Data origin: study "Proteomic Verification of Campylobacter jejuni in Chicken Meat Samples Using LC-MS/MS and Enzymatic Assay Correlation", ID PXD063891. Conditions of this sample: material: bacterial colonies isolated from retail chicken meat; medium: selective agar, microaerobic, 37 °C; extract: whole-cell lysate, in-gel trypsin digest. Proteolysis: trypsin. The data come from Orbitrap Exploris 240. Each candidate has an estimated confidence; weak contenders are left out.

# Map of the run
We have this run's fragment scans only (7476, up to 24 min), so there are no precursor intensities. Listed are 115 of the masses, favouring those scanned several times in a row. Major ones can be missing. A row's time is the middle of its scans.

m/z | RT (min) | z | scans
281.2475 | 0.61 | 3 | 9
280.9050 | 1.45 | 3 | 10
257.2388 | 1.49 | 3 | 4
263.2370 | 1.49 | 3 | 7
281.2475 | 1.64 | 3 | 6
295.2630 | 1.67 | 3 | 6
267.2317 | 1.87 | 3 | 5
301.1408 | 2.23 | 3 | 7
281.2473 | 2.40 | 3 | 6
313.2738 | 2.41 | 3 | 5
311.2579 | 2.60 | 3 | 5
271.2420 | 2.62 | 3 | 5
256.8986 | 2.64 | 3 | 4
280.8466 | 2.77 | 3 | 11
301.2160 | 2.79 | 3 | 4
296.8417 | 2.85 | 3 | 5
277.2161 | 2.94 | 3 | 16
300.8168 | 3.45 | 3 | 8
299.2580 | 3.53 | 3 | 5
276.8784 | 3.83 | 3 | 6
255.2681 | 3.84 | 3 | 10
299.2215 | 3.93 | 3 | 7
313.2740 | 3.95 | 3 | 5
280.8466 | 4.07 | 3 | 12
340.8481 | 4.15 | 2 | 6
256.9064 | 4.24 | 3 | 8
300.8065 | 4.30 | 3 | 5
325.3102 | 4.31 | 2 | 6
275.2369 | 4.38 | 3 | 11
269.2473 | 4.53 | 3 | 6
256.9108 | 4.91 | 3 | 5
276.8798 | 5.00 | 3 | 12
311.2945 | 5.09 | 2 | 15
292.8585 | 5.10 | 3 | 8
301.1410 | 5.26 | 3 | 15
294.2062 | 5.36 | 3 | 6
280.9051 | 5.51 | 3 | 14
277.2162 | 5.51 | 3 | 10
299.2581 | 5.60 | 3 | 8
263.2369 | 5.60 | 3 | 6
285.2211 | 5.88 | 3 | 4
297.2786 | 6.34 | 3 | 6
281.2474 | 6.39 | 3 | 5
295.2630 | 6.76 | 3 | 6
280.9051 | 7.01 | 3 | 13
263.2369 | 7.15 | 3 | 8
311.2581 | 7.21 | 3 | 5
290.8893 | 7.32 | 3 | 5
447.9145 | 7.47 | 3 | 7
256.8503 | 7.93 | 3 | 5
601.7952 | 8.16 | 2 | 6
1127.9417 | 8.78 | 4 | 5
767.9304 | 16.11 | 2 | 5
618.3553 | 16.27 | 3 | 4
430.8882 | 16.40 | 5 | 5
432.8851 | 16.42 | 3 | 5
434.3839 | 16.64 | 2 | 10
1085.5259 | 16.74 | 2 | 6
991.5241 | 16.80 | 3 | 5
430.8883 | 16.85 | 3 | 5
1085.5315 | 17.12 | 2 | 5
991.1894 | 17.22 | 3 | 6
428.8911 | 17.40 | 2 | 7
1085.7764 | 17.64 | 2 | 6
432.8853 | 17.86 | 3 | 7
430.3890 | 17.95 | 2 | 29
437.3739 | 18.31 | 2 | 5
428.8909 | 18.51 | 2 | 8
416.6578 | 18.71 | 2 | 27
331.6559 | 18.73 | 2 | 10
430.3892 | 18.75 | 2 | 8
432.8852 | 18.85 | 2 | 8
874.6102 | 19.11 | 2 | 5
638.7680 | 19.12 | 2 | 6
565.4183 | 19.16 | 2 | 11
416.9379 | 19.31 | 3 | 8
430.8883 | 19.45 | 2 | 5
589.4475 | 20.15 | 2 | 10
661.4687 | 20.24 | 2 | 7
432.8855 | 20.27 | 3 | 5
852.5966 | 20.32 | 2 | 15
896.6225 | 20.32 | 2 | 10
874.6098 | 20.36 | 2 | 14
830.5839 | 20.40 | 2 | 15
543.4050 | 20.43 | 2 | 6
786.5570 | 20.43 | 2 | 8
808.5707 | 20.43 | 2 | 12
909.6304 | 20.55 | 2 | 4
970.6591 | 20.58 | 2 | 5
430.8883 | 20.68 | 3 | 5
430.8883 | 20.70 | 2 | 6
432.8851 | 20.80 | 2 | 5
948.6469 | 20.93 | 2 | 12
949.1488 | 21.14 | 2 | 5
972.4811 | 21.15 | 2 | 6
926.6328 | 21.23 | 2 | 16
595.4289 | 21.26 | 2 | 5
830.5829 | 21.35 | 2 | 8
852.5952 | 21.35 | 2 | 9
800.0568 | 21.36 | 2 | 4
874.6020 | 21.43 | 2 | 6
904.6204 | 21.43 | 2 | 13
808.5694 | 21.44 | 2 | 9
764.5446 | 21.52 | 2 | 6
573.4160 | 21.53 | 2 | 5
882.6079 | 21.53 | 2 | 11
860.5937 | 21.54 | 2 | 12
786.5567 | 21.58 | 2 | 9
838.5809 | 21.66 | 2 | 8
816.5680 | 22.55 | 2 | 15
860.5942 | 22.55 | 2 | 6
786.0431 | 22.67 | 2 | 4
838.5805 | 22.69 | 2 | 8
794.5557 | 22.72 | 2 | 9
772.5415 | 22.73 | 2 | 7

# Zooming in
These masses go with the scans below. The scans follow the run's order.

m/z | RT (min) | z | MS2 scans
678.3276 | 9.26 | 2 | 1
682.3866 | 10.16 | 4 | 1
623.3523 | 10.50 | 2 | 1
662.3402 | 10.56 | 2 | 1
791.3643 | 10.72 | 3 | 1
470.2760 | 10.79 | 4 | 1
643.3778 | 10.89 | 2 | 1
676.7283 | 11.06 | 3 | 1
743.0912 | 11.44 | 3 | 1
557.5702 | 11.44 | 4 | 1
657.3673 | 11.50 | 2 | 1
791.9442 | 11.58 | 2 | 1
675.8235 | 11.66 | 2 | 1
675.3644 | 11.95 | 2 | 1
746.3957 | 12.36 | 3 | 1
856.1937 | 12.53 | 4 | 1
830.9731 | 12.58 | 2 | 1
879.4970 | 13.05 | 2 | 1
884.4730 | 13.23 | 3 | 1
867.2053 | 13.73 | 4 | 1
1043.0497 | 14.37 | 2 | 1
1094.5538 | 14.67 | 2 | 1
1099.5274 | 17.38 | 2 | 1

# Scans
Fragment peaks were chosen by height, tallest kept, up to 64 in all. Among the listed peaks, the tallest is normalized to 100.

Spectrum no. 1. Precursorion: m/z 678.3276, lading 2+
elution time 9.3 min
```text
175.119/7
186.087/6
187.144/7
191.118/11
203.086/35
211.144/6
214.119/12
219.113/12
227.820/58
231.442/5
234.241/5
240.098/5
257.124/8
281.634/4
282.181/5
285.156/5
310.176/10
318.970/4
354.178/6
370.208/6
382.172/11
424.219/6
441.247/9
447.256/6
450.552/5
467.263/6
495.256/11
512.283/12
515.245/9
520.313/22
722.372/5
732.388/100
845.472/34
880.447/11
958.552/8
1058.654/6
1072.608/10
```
Annotation:
* 310.176 = y(2) +YK
* 520.313 = y(4) +PI
* 722.372 = y(6) +SD
* 880.447 = y(8) +SA
* 219.113 = b(2) +FA
* 191.118 = a(2)
Hits:
1. FAEQSASDPIYK (90%)

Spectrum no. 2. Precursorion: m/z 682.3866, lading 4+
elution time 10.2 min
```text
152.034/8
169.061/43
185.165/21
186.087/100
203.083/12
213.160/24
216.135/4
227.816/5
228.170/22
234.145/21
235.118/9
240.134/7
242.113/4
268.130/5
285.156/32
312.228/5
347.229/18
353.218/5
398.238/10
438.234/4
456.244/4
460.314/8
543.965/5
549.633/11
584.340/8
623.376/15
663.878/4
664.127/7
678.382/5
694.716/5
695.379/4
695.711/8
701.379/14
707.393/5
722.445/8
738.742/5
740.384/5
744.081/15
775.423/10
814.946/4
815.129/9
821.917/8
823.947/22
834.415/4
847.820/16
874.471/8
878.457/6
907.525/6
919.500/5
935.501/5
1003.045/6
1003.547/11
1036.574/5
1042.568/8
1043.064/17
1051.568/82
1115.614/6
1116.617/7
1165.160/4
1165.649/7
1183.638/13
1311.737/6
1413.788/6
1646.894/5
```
Annotation:
* 234.145 = y(2) +SK
* 347.229 = y(3) +L
* 460.314 = y(4) +I
* 623.376 = y(5) +Y
* 907.525 = y(8) +GQV
* 1036.574 = y(9) +E
* 1183.638 = y(10) +F
* 1311.737 = y(11) +K
* 775.423 = y(13)++ +HT
* 1646.894 = y(14) +P
* 823.947 = y(14)++
* 549.633 = y(14)+++
* 874.471 = y(15)++ +T
* 1051.568 = y(19)++
* 701.379 = y(19)+++
* 1115.614 = y(20)++ +K
* 744.081 = y(20)+++
* 1165.160 = y(21)++ +V
* 847.820 = y(23)+++ +VI
* 186.087 = b(2) +GQ
* 285.156 = b(3) +V
* 398.238 = b(4) +I
* 1003.045 = b(19)++
* 216.135 = y(2)-H2O
* 814.946 = y(14)-H2O++
* 1042.568 = y(19)-H2O++
* 1043.064 = y(19)-NH3++
* 169.061 = b(2)-NH3
* 268.130 = b(3)-NH3
* 353.218 = b(7)-NH3++
* 185.165 = internal VI-CO
* 213.160 = internal VI
* 228.170 = internal VK
* 235.118 = internal PH
* 242.113 = internal PGS
* 312.228 = internal VIV
* 456.244 = internal PGSIT
* 1003.547 = b(19)++ 13C
Hits:
1. GQVIVKPGSITPHTKFEGQVYILSK (99%)

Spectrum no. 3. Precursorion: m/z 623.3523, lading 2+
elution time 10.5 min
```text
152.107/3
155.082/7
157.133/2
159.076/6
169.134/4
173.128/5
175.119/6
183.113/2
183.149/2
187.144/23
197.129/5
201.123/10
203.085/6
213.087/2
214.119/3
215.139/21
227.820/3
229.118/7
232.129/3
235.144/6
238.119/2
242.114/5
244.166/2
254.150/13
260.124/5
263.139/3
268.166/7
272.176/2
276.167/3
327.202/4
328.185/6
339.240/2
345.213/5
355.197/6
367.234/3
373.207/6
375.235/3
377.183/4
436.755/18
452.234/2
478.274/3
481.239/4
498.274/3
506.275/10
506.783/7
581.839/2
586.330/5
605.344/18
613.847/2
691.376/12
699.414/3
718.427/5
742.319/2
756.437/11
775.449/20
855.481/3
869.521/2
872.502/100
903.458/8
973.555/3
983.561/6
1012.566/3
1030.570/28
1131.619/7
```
Annotation:
* 175.119 = y(1) +R
* 586.330 = y(6)
* 699.414 = y(7) +I
* 756.437 = y(8) +G
* 869.521 = y(9) +L
* 983.561 = y(10) +N
* 263.139 = b(2) +YV
* 377.183 = b(3) +N
* 855.481 = b(9)-H2O
* 235.144 = a(2)
Hits:
1. YVNLGIAAATPR (90%)
Looks chimeric with: LTGTPGIVMVTR (2+), giving b(2) 215.139, y(2) 276.167, b(4) 373.207, y(3) 375.235, y(4) 506.275, y(5) 605.344, y(6) 718.427, y(7) 775.449, y(8) 872.502, y(9) 973.555, y(10) 1030.570, y(11) 1131.619

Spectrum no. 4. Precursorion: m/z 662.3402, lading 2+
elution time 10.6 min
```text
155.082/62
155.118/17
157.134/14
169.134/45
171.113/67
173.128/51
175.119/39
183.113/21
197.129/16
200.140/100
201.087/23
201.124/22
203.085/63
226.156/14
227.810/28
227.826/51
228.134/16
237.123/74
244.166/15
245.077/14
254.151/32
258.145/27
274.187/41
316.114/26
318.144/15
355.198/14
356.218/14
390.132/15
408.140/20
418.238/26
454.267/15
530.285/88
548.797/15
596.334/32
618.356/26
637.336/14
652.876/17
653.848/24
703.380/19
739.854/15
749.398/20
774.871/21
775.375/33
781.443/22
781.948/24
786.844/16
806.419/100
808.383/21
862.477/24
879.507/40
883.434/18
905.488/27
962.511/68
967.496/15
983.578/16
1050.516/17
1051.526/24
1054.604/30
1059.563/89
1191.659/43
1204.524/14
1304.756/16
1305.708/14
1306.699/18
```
Annotation:
* 175.119 = y(1) +R
* 418.238 = y(4) +GVS
* 618.356 = y(6) +SI
* 749.398 = y(7) +M
* 806.419 = y(8) +G
* 905.488 = y(9) +V
* 962.511 = y(10) +G
* 1059.563 = y(11) +P
* 530.285 = y(11)++
* 237.123 = a(2)
* 254.151 = internal PGV
* 258.145 = internal SIG
* 318.144 = internal YPG
Hits:
1. TYPGVGMSIGVSR (99%)

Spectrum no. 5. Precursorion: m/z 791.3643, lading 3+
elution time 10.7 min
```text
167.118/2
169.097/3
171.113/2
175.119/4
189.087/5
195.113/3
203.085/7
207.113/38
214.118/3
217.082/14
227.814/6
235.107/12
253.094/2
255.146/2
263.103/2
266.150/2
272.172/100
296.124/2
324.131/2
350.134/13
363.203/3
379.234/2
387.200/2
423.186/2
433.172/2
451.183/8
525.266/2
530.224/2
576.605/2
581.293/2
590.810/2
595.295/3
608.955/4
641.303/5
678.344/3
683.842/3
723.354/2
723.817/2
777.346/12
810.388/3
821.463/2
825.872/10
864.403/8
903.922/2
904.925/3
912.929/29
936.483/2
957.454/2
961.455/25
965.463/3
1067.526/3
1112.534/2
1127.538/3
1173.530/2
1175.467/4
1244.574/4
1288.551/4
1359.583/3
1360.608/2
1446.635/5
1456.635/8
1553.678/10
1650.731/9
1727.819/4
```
Annotation:
* 175.119 = y(1) +R
* 272.172 = y(2) +P
* 387.200 = y(3) +D
* 595.295 = y(5) +AH
* 723.354 = y(6) +Q
* 810.388 = y(7) +S
* 957.454 = y(8) +F
* 1173.530 = y(10) +SE
* 1244.574 = y(11) +A
* 1359.583 = y(12) +D
* 1446.635 = y(13) +S
* 723.817 = y(13)++
* 864.403 = y(16)++ +PAL
* 912.929 = y(17)++ +P
* 961.455 = y(18)++ +P
* 235.107 = b(2) +SF
* 350.134 = b(3) +D
* 451.183 = b(4) +T
* 255.146 = y(2)-NH3
* 903.922 = y(17)-H2O++
* 433.172 = b(4)-H2O
* 530.224 = b(5)-H2O
* 207.113 = a(2)
* 423.186 = a(4)
* 167.118 = internal PP-CO
* 169.097 = internal PA
* 189.087 = internal DT-CO
* 195.113 = internal PP
* 217.082 = internal DT
* 253.094 = internal HD
* 263.103 = internal FD
* 266.150 = internal PPA
* 324.131 = internal AHD
* 363.203 = internal PPPA
* 379.234 = internal PPAL
* 581.293 = internal PPALSD
Hits:
1. SFDTPPPALSDASEFSQAHDPR (99%)

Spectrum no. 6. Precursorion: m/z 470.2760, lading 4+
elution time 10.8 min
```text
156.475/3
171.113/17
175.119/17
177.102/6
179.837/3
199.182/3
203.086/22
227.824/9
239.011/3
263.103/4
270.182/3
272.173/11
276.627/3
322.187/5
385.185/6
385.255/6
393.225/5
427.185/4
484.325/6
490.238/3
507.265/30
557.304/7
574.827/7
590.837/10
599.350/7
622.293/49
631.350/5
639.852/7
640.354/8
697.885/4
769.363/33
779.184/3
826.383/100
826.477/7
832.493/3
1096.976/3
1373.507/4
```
Annotation:
* 175.119 = y(1) +R
* 272.173 = y(2) +P
* 385.255 = y(3) +I
* 484.325 = y(4) +V
* 599.350 = y(5) +D
* 171.113 = b(2) +GL
* 590.837 = b(11)++
* 697.885 = b(13)++ +VD
Hits:
1. GLKDIRPLSAEVDVIPR (90%)

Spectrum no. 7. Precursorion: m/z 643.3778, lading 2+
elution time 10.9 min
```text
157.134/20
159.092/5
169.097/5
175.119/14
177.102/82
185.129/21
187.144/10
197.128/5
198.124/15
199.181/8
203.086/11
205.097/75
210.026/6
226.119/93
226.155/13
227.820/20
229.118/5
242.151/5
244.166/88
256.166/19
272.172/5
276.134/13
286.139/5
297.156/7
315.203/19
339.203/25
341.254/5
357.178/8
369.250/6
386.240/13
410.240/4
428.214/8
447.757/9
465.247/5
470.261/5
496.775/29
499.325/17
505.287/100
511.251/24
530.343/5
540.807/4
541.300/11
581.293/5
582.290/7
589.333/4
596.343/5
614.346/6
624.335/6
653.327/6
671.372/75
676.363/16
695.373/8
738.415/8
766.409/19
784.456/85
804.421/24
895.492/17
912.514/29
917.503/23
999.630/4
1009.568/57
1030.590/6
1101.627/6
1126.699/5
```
Annotation:
* 175.119 = y(1) +R
* 589.333 = y(5)
* 676.363 = y(6) +S
* 804.421 = y(7) +Q
* 917.503 = y(8) +I
* 1030.590 = y(9) +L
* 1101.627 = y(10) +A
* 185.129 = b(2) +LA
* 256.166 = b(3) +A
* 369.250 = b(4) +L
* 157.134 = a(2)
* 341.254 = a(4)
Hits:
1. LAALIQSEITAR (90%)
Looks chimeric with: GFAPQIGDIAAPK (2+), giving b(2) 205.097, y(2) 244.166, b(3) 276.134, y(3) 315.203, y(4) 386.240, y(5) 499.325, y(7) 671.372, y(8) 784.456, y(9) 912.514, y(10) 1009.568

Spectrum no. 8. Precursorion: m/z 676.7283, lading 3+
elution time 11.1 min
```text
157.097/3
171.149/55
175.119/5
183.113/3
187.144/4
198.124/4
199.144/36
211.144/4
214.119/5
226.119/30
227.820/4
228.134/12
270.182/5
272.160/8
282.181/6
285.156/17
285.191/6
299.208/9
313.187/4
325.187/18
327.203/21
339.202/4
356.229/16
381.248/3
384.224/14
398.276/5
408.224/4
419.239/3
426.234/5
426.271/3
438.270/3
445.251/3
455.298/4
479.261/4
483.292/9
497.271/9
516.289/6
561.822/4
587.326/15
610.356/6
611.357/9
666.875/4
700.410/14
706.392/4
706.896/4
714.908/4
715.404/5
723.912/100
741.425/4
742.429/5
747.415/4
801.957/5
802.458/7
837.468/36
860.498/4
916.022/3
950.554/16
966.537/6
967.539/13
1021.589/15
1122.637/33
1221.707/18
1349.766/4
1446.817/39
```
Annotation:
* 175.119 = y(1) +R
* 445.251 = y(4) +QAA
* 516.289 = y(5) +A
* 587.326 = y(6) +A
* 700.410 = y(7) +L
* 837.468 = y(8) +H
* 419.239 = y(8)++
* 950.554 = y(9) +I
* 1021.589 = y(10) +A
* 1122.637 = y(11) +T
* 561.822 = y(11)++
* 1221.707 = y(12) +V
* 611.357 = y(12)++
* 1349.766 = y(13) +Q
* 1446.817 = y(14) +P
* 723.912 = y(14)++
* 801.957 = y(16)++ +GV
* 199.144 = b(2) +VV
* 270.182 = b(3) +A
* 327.203 = b(4) +G
* 426.271 = b(5) +V
* 483.292 = b(6) +G
* 666.875 = y(13)-NH3++
* 714.908 = y(14)-H2O++
* 715.404 = y(14)-NH3++
* 171.149 = a(2)
* 299.208 = a(4)
* 398.276 = a(5)
* 455.298 = a(6)
* 157.097 = internal GV
* 198.124 = internal PQ-CO
* 214.119 = internal GVG
* 226.119 = internal PQ
* 228.134 = internal QV
* 285.156 = internal AGVG
* 313.187 = internal GVGV
* 325.187 = internal VPQ
* 384.224 = internal LAAQ
* 426.234 = internal PQVT
* 497.271 = internal PQVTA
* 802.458 = y(16)++ 13C
Hits:
1. VVAGVGVPQVTAIHLAAQAAR (99%)
Looks chimeric with: TLGLPQPVELQR (2+), giving b(3) 272.160, b(6) 610.356, y(6) 741.425, y(8) 966.537

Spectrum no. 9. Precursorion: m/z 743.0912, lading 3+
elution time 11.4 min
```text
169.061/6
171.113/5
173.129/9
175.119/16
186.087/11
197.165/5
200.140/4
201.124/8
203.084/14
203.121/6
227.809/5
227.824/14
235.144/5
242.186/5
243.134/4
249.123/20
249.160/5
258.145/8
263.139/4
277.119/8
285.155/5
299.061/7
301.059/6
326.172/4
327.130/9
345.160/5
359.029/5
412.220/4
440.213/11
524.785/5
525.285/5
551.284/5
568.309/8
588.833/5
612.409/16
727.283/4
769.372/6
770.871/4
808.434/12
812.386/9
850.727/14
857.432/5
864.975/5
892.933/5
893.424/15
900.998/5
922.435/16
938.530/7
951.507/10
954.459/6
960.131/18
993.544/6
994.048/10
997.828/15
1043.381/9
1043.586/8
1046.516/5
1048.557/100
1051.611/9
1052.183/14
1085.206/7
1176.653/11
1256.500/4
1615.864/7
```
Annotation:
* 175.119 = y(1) +R
* 951.507 = y(8)
* 1048.557 = y(9) +P
* 524.785 = y(9)++
* 1176.653 = y(10) +K
* 588.833 = y(10)++
* 1615.864 = y(14)
* 808.434 = y(14)++
* 864.975 = y(15)++ +L
* 993.544 = y(18)++ +SVA
* 242.186 = b(2) +KL
* 612.409 = b(6)
* 938.530 = b(9) +PDN
* 1051.611 = b(10) +L
* 258.145 = internal SVA
* 326.172 = internal LPD
* 327.130 = internal PDN
* 440.213 = internal LPDN
* 568.309 = internal PDNLK
* 525.285 = y(9)++ 13C
* 994.048 = y(18)++ 13C
Hits:
1. KLSVALPDNLKPGAYTVVWR (90%)

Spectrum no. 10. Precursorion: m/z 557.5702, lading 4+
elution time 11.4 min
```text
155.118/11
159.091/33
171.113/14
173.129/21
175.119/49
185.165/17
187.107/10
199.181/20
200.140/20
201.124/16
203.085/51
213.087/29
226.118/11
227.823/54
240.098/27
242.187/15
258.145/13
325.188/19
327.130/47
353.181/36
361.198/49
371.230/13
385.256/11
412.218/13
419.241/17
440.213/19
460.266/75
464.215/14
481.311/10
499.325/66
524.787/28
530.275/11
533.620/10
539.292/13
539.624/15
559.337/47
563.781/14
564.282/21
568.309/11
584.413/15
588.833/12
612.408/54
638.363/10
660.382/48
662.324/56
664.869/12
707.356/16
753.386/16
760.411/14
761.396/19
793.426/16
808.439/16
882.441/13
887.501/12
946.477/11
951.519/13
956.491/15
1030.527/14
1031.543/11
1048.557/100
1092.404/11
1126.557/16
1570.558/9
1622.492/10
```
The same neutral mass as scan 9, in a different charge state and at about the same time. Recurring here: scan 9's b(2), b(6), y(1), y(8), y(9), y(9)++, y(10)++ and y(14)++.
Annotation:
* 175.119 = y(1) +R
* 361.198 = y(2) +W
* 460.266 = y(3) +V
* 559.337 = y(4) +V
* 660.382 = y(5) +T
* 951.519 = y(8) +GAY
* 1048.557 = y(9) +P
* 524.787 = y(9)++
* 588.833 = y(10)++ +K
* 808.439 = y(14)++
* 539.292 = y(14)+++
* 242.187 = b(2) +KL
* 499.325 = b(5) +SVA
* 612.408 = b(6) +L
* 1031.543 = y(9)-NH3
* 481.311 = b(5)-H2O
* 584.413 = a(6)
* 171.113 = internal VA
* 173.129 = internal LS-CO
* 187.107 = internal SV
* 201.124 = internal LS
* 213.087 = internal PD
* 226.118 = internal PGA
* 258.145 = internal SVA
* 327.130 = internal PDN
* 371.230 = internal LSVA
* 440.213 = internal LPDN
* 568.309 = internal PDNLK
* 159.091 = W immonium
* 539.624 = y(14)+++ 13C
Hits:
1. KLSVALPDNLKPGAYTVVWR (99%)

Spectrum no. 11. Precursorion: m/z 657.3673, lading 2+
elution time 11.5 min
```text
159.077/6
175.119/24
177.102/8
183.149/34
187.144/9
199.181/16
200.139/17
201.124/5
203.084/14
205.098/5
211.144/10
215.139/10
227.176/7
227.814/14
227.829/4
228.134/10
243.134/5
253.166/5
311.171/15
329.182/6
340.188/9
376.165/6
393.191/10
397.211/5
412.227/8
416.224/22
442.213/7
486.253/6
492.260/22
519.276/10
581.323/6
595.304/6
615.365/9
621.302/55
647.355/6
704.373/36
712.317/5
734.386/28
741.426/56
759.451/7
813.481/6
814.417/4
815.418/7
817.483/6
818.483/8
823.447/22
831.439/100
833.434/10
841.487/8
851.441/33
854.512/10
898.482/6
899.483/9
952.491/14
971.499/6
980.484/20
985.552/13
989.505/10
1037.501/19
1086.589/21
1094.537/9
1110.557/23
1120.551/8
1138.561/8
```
Annotation:
* 175.119 = y(1) +R
* 741.426 = y(7)
* 854.512 = y(8) +I
* 985.552 = y(9) +M
* 1086.589 = y(10) +T
* 228.134 = b(2) +NL
* 329.182 = b(3) +T
* 311.171 = b(3)-H2O
* 442.213 = b(4)-H2O
* 200.139 = a(2)
* 397.211 = internal PVEA
Hits:
1. NLTMIPVEAVAR (99%)

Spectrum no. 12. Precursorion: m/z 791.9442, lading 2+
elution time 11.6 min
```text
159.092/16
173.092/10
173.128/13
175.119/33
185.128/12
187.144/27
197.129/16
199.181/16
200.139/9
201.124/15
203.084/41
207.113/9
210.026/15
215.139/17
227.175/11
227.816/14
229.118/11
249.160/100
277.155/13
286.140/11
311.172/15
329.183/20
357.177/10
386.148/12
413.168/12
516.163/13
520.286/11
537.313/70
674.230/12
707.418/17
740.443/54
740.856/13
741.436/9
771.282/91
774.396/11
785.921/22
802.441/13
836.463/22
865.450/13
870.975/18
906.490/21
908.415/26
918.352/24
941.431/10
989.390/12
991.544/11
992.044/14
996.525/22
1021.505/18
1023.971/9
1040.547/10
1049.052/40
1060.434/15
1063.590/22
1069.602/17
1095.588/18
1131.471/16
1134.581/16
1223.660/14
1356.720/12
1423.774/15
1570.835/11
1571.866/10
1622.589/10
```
Annotation:
* 175.119 = y(1) +R
* 740.443 = y(6)
* 1069.602 = y(9) +SEI
* 1356.720 = y(12) +SAE
* 227.175 = b(2) +LL
* 199.181 = a(2)
Hits:
1. LLSAESEIPLQNLR (90%)
Looks chimeric with: YLDGLAGLFTVQVGHGREEIAK (3+), giving b(2) 277.155, y(7) 802.441, y(9) 996.525, y(10) 1095.588, y(13) 1423.774, y(14) 1570.835

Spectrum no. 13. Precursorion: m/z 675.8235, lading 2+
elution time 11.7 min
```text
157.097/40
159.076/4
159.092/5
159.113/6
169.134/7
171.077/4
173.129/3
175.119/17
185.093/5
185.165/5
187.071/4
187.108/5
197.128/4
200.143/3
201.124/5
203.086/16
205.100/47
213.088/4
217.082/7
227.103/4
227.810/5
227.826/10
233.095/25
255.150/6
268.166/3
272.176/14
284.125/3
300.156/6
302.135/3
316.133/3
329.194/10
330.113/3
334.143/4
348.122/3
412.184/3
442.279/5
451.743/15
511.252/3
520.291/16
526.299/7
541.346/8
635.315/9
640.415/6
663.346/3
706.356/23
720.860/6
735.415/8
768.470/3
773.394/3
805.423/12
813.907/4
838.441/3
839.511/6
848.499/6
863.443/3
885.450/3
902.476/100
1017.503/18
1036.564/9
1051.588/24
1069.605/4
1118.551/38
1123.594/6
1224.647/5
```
Annotation:
* 175.119 = y(1) +R
* 520.291 = y(4) +MLT
* 635.315 = y(5) +D
* 706.356 = y(6) +A
* 805.423 = y(7) +V
* 902.476 = y(8) +P
* 451.743 = y(8)++
* 1017.503 = y(9) +D
* 1118.551 = y(10) +T
* 233.095 = b(2) +TM
* 334.143 = b(3) +T
* 885.450 = y(8)-NH3
* 316.133 = b(3)-H2O
* 205.100 = a(2)
* 159.076 = internal AD-CO
* 169.134 = internal PV-CO
* 185.093 = internal DP-CO
* 187.071 = internal AD
* 197.128 = internal PV
* 213.088 = internal DP
* 217.082 = internal TD
* 268.166 = internal PVA
* 330.113 = internal MTD-H2O
* 348.122 = internal MTD
Hits:
1. TMTDPVADMLTR (99%)

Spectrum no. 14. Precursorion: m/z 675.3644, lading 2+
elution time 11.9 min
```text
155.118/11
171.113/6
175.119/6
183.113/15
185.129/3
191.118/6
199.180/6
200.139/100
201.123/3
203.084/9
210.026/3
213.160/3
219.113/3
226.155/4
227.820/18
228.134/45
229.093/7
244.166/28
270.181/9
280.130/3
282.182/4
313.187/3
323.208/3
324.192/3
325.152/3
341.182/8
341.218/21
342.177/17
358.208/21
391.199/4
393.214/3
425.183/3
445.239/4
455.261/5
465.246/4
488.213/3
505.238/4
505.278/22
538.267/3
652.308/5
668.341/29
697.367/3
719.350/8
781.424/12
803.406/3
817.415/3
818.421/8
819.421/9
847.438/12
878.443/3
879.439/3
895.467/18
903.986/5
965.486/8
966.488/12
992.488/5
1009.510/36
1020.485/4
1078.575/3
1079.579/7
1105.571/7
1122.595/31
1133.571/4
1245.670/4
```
Annotation:
* 244.166 = y(2) +PK
* 358.208 = y(3) +N
* 505.278 = y(4) +F
* 668.341 = y(5) +Y
* 781.424 = y(6) +L
* 895.467 = y(7) +N
* 1009.510 = y(8) +N
* 1122.595 = y(9) +L
* 228.134 = b(2) +NL
* 341.218 = b(3) +L
* 455.261 = b(4) +N
* 226.155 = y(2)-H2O
* 341.182 = y(3)-NH3
* 878.443 = y(7)-NH3
* 992.488 = y(8)-NH3
* 1105.571 = y(9)-NH3
* 323.208 = b(3)-H2O
* 324.192 = b(3)-NH3
* 200.139 = a(2)
* 229.093 = internal NN
* 342.177 = internal LNN
* 391.199 = internal NLY
* 425.183 = internal YFN
* 505.238 = internal NNLY
* 538.267 = internal NLYF
Hits:
1. NLLNNLYFNPK (99%)

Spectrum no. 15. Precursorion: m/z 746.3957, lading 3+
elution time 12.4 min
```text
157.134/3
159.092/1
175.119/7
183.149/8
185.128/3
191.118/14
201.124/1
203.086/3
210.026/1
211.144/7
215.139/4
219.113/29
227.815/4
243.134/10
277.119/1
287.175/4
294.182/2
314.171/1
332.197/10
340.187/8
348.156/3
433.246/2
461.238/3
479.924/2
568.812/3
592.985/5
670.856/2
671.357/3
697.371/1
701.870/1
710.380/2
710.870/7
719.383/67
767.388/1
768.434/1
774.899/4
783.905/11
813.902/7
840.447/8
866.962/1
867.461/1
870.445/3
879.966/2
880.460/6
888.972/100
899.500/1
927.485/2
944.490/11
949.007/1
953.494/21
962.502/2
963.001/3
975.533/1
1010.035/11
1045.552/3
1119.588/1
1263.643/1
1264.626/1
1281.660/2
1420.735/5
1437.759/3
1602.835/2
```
Annotation:
* 175.119 = y(1) +R
* 568.812 = y(10)++
* 670.856 = y(12)++ +GF
* 1437.759 = y(13) +P
* 719.383 = y(13)++
* 783.905 = y(14)++ +E
* 840.447 = y(15)++ +L
* 888.972 = y(16)++ +P
* 953.494 = y(17)++ +E
* 1010.035 = y(18)++ +I
* 1045.552 = y(19)++ +A
* 697.371 = y(19)+++
* 219.113 = b(2) +FA
* 332.197 = b(3) +I
* 461.238 = b(4) +E
* 899.500 = y(8)-NH3
* 1119.588 = y(10)-NH3
* 1420.735 = y(13)-NH3
* 710.380 = y(13)-H2O++
* 710.870 = y(13)-NH3++
* 774.899 = y(14)-H2O++
* 879.966 = y(16)-H2O++
* 880.460 = y(16)-NH3++
* 944.490 = y(17)-H2O++
* 191.118 = a(2)
* 433.246 = a(4)
* 157.134 = internal AI-CO
* 183.149 = internal PL-CO
* 185.128 = internal AI
* 201.124 = internal SL
* 211.144 = internal PL
* 215.139 = internal TL
* 243.134 = internal IE
* 314.171 = internal AIE
* 340.187 = internal IEP
* 671.357 = y(12)++ 13C
Hits:
1. FAIEPLEPGFGYTLGNSLRR (99%)

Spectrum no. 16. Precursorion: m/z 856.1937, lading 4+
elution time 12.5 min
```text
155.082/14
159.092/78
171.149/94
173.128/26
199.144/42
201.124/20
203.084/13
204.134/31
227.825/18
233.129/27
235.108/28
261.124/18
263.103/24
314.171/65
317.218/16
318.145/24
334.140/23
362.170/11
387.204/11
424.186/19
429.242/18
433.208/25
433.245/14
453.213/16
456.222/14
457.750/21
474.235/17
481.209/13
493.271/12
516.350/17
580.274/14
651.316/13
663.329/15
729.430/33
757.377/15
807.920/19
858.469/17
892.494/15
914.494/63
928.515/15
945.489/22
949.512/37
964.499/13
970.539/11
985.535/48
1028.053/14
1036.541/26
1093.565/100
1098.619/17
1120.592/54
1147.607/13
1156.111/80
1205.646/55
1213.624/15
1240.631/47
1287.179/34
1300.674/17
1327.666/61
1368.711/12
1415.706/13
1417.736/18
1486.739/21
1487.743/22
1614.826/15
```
Annotation:
* 516.350 = y(5)
* 429.242 = y(8)++ +PED
* 914.494 = y(9) +G
* 457.750 = y(9)++
* 985.535 = y(10) +A
* 493.271 = y(10)++
* 1098.619 = y(11) +I
* 1300.674 = y(13) +SD
* 1415.706 = y(14) +D
* 1486.739 = y(15) +A
* 1614.826 = y(16) +K
* 807.920 = y(16)++
* 970.539 = y(19)++ +LLV
* 1028.053 = y(20)++ +D
* 1120.592 = y(22)++ +GQ
* 1156.111 = y(23)++ +A
* 1205.646 = y(24)++ +V
* 1287.179 = y(25)++ +Y
* 1368.711 = y(26)++ +Y
* 199.144 = b(2) +VV
* 314.171 = b(3) +D
* 1147.607 = y(23)-NH3++
* 171.149 = a(2)
* 155.082 = internal GP
* 233.129 = internal PY-CO
* 235.108 = internal DF-CO
* 261.124 = internal PY
* 263.103 = internal DF
* 318.145 = internal GPY
* 334.140 = internal DFA
* 362.170 = internal VDF
* 424.186 = internal PYY
* 433.208 = internal VDFA
* 481.209 = internal GPYY
* 651.316 = internal PYYVAG
* 1487.743 = y(15) 13C
Hits:
1. VVDFAGPYYVAGQDLLVKADSDIAGPEDLAGKK (98%)

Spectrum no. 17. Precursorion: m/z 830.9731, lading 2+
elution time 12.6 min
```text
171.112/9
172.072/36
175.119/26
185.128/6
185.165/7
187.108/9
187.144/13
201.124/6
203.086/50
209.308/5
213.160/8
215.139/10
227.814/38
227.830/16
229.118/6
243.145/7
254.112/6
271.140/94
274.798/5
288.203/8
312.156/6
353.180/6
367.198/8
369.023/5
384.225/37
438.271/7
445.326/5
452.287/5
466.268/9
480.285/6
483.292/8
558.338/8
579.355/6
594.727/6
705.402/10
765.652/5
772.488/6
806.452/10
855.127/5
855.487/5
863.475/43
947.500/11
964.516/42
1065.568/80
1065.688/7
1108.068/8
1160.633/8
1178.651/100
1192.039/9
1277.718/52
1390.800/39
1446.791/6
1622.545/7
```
Annotation:
* 175.119 = y(1) +R
* 288.203 = y(2) +L
* 558.338 = y(5) +GNV
* 705.402 = y(6) +F
* 806.452 = y(7) +T
* 863.475 = y(8) +G
* 964.516 = y(9) +T
* 1065.568 = y(10) +T
* 1178.651 = y(11) +L
* 1277.718 = y(12) +V
* 1390.800 = y(13) +L
* 172.072 = b(2) +NG
* 271.140 = b(3) +V
* 384.225 = b(4) +L
* 483.292 = b(5) +V
* 855.487 = b(9)
* 1160.633 = b(12) +TFG
* 947.500 = y(9)-NH3
* 254.112 = b(3)-NH3
* 367.198 = b(4)-NH3
* 466.268 = b(5)-NH3
* 579.355 = b(6)-NH3
* 243.145 = a(3)
* 185.165 = internal VL-CO
* 187.144 = internal LT-CO
* 213.160 = internal VL
* 215.139 = internal LT
Hits:
1. NGVLVLTTGTFGNVLR (99%)

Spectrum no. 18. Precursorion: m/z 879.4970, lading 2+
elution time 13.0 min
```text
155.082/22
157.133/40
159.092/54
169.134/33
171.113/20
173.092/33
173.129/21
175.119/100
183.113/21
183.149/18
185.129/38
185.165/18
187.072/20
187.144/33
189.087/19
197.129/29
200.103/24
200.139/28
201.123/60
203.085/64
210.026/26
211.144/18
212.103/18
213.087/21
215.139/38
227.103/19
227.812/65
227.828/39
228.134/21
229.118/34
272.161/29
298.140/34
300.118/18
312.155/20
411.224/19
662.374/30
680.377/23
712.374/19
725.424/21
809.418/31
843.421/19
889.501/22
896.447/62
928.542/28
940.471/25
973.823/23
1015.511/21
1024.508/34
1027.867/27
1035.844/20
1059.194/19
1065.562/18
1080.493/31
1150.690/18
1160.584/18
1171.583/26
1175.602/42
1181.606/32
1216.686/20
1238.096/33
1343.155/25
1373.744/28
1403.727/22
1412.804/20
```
Annotation:
* 928.542 = y(10)
* 1373.744 = y(15)
* 173.092 = b(2) +TA
* 272.161 = b(3) +V
* 1015.511 = b(12)
* 200.139 = y(2)-H2O
* 201.123 = y(2)-NH3
* 155.082 = b(2)-H2O
Hits:
1. TAVIGSGLMGAGIAEVLAK (90%)

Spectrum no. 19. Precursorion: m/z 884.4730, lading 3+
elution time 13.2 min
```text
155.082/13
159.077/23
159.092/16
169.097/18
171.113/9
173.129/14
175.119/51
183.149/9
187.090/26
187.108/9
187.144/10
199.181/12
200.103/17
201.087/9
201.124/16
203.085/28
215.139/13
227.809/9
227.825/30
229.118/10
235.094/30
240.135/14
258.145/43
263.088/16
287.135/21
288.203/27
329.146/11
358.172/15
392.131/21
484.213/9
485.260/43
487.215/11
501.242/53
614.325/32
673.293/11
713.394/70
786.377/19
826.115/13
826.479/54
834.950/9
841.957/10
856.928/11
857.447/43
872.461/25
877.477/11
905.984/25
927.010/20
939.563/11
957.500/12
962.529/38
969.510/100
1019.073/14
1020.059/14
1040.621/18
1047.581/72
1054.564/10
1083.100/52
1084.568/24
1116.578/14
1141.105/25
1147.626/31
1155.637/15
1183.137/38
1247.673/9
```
Annotation:
* 175.119 = y(1) +R
* 501.242 = y(4) +PND
* 614.325 = y(5) +I
* 713.394 = y(6) +V
* 826.479 = y(7) +I
* 939.563 = y(8) +L
* 1155.637 = y(10) +DT
* 834.950 = y(14)++
* 927.010 = y(16)++ +AL
* 962.529 = y(17)++ +A
* 1019.073 = y(18)++ +I
* 1047.581 = y(19)++ +G
* 1083.100 = y(20)++ +A
* 1147.626 = y(21)++ +E
* 1183.137 = y(22)++ +A
* 159.077 = b(2) +SA
* 287.135 = b(3) +Q
* 358.172 = b(4) +A
* 487.215 = b(5) +E
* 856.928 = b(17)++
* 484.213 = y(4)-NH3
* 171.113 = internal GI
* 187.144 = internal TL-CO
* 200.103 = internal AQ
* 201.087 = internal AE
* 201.124 = internal EV-CO
* 215.139 = internal TL
* 229.118 = internal EV
* 329.146 = internal QAE
Hits:
1. SAQAEAGIAALREEVDTLIVIPNDR (99%)

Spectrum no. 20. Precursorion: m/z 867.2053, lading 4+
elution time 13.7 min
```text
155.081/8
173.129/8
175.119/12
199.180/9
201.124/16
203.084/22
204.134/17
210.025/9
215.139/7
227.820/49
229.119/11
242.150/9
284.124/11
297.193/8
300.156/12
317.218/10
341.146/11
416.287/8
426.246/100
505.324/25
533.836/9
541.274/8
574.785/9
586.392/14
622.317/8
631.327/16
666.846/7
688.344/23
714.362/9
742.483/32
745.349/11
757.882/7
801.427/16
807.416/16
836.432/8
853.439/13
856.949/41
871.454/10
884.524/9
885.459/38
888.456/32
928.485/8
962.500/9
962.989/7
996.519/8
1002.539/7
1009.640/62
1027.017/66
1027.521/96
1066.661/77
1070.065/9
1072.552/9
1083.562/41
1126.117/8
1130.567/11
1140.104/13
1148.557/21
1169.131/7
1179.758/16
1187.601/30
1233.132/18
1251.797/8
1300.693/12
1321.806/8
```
Annotation:
* 175.119 = y(1) +R
* 426.246 = y(4) +PGP
* 541.274 = y(5) +D
* 688.344 = y(6) +F
* 801.427 = y(7) +L
* 888.456 = y(8) +S
* 1187.601 = y(11) +GEL
* 1300.693 = y(12) +I
* 745.349 = b(7)
* 714.362 = b(13)++
* 757.882 = b(14)++ +S
* 807.416 = b(15)++ +V
* 856.949 = b(16)++ +V
* 885.459 = b(17)++ +G
* 962.500 = b(19)++ +PG
* 1027.017 = b(20)++ +E
* 1083.562 = b(21)++ +I
* 1140.104 = b(22)++ +I
* 1233.132 = b(24)++ +GE
* 155.081 = internal GP
* 173.129 = internal LS-CO
* 201.124 = internal LS
* 284.124 = internal PGE
* 300.156 = internal GEI
* 341.146 = internal GPGE
* 1027.521 = b(20)++ 13C
Hits:
1. IGRESSDGRENLLSVVGPGEIIGELSLFDPGPR (99%)

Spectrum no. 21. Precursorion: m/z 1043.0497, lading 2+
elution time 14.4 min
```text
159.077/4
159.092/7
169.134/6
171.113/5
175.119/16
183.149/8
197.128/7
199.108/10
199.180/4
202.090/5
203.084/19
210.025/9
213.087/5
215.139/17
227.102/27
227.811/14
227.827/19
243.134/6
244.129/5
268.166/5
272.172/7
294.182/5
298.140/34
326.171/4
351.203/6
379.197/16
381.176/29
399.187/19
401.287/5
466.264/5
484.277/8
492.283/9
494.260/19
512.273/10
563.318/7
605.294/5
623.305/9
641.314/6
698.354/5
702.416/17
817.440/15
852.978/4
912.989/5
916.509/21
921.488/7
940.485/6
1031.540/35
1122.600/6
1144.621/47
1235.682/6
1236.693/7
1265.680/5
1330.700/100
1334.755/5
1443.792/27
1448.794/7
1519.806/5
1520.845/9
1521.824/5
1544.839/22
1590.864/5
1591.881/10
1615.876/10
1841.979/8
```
Annotation:
* 175.119 = y(1) +R
* 401.287 = y(3) +LL
* 702.416 = y(6) +ATE
* 817.440 = y(7) +D
* 916.509 = y(8) +V
* 1031.540 = y(9) +D
* 1144.621 = y(10) +L
* 1330.700 = y(11) +W
* 1443.792 = y(12) +I
* 1544.839 = y(13) +T
* 1615.876 = y(14) +A
* 1841.979 = y(16) +PE
* 921.488 = y(16)++
* 243.134 = b(2) +EI
* 641.314 = b(6)
* 940.485 = b(8) +IW
* 623.305 = b(6)-H2O
* 215.139 = a(2)
* 199.108 = internal PE-CO
* 227.102 = internal PE
* 298.140 = internal PEA
* 399.187 = internal PEAT
* 512.273 = internal PEATI
* 698.354 = internal PEATIW
* 159.092 = W immonium
Hits:
1. EIPEATIWLDVDATELLR at M+1 (99%)

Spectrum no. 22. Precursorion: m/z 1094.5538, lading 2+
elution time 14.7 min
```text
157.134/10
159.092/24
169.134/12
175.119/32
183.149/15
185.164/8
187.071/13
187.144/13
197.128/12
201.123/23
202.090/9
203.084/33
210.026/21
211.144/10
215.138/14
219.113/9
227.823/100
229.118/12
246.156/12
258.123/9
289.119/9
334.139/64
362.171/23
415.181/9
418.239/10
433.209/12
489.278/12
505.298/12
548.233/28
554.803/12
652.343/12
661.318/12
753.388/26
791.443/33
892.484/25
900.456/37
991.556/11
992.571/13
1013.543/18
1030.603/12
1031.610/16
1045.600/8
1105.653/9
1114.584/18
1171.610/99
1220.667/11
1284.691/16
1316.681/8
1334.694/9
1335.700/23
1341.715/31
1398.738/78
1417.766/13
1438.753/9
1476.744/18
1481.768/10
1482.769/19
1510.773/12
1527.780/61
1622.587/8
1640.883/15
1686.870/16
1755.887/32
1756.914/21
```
Annotation:
* 175.119 = y(1) +R
* 246.156 = y(2) +A
* 489.278 = y(5) +SGV
* 652.343 = y(6) +Y
* 753.388 = y(7) +T
* 900.456 = y(8) +F
* 1013.543 = y(9) +L
* 1114.584 = y(10) +T
* 1171.610 = y(11) +G
* 1284.691 = y(12) +I
* 1341.715 = y(13) +G
* 1398.738 = y(14) +G
* 1527.780 = y(15) +E
* 1755.887 = y(17) +DI
* 187.071 = b(2) +DA
* 334.139 = b(3) +F
* 433.209 = b(4) +V
* 548.233 = b(5) +D
* 661.318 = b(6) +I
* 187.144 = internal TL-CO
* 197.128 = internal TL-H2O
* 201.123 = internal DI-CO
* 215.138 = internal TL
* 219.113 = internal AF
* 229.118 = internal DI
* 362.171 = internal FVD
* 415.181 = internal DIEG
Hits:
1. DAFVDIEGGIGTLFTYSGVAR (99%)
Looks chimeric with: AWDEGFFDDLVTPYLGVSR (2+), giving b(2) 258.123, y(4) 418.239, y(7) 791.443, y(8) 892.484, y(9) 991.556, y(12) 1334.694, y(13) 1481.768

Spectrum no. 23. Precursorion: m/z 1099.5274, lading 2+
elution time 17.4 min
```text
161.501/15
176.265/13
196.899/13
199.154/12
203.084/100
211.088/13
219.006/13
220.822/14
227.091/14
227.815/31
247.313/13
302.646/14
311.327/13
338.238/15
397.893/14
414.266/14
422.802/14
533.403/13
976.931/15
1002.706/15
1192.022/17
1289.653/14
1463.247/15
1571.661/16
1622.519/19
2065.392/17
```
Annotation: nothing assigned
Hits: no confident match

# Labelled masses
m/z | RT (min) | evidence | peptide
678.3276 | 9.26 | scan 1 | FAEQSASDPIYK
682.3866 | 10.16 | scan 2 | GQVIVKPGSITPHTKFEGQVYILSK
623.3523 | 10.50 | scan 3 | YVNLGIAAATPR
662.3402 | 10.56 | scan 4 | TYPGVGMSIGVSR
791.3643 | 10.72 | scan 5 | SFDTPPPALSDASEFSQAHDPR
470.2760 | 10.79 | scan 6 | GLKDIRPLSAEVDVIPR
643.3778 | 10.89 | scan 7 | LAALIQSEITAR
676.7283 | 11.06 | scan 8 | VVAGVGVPQVTAIHLAAQAAR
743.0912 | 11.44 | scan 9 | KLSVALPDNLKPGAYTVVWR
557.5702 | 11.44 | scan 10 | KLSVALPDNLKPGAYTVVWR
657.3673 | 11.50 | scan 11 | NLTMIPVEAVAR
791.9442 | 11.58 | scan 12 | LLSAESEIPLQNLR
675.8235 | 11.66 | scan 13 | TMTDPVADMLTR
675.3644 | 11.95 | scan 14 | NLLNNLYFNPK
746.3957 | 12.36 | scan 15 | FAIEPLEPGFGYTLGNSLRR
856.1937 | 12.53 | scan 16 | VVDFAGPYYVAGQDLLVKADSDIAGPEDLAGKK
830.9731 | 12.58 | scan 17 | NGVLVLTTGTFGNVLR
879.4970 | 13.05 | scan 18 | TAVIGSGLMGAGIAEVLAK
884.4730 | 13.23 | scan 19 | SAQAEAGIAALREEVDTLIVIPNDR
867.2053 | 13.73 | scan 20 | IGRESSDGRENLLSVVGPGEIIGELSLFDPGPR
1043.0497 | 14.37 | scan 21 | EIPEATIWLDVDATELLR at M+1
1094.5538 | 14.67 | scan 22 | DAFVDIEGGIGTLFTYSGVAR
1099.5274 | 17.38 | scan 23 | not assigned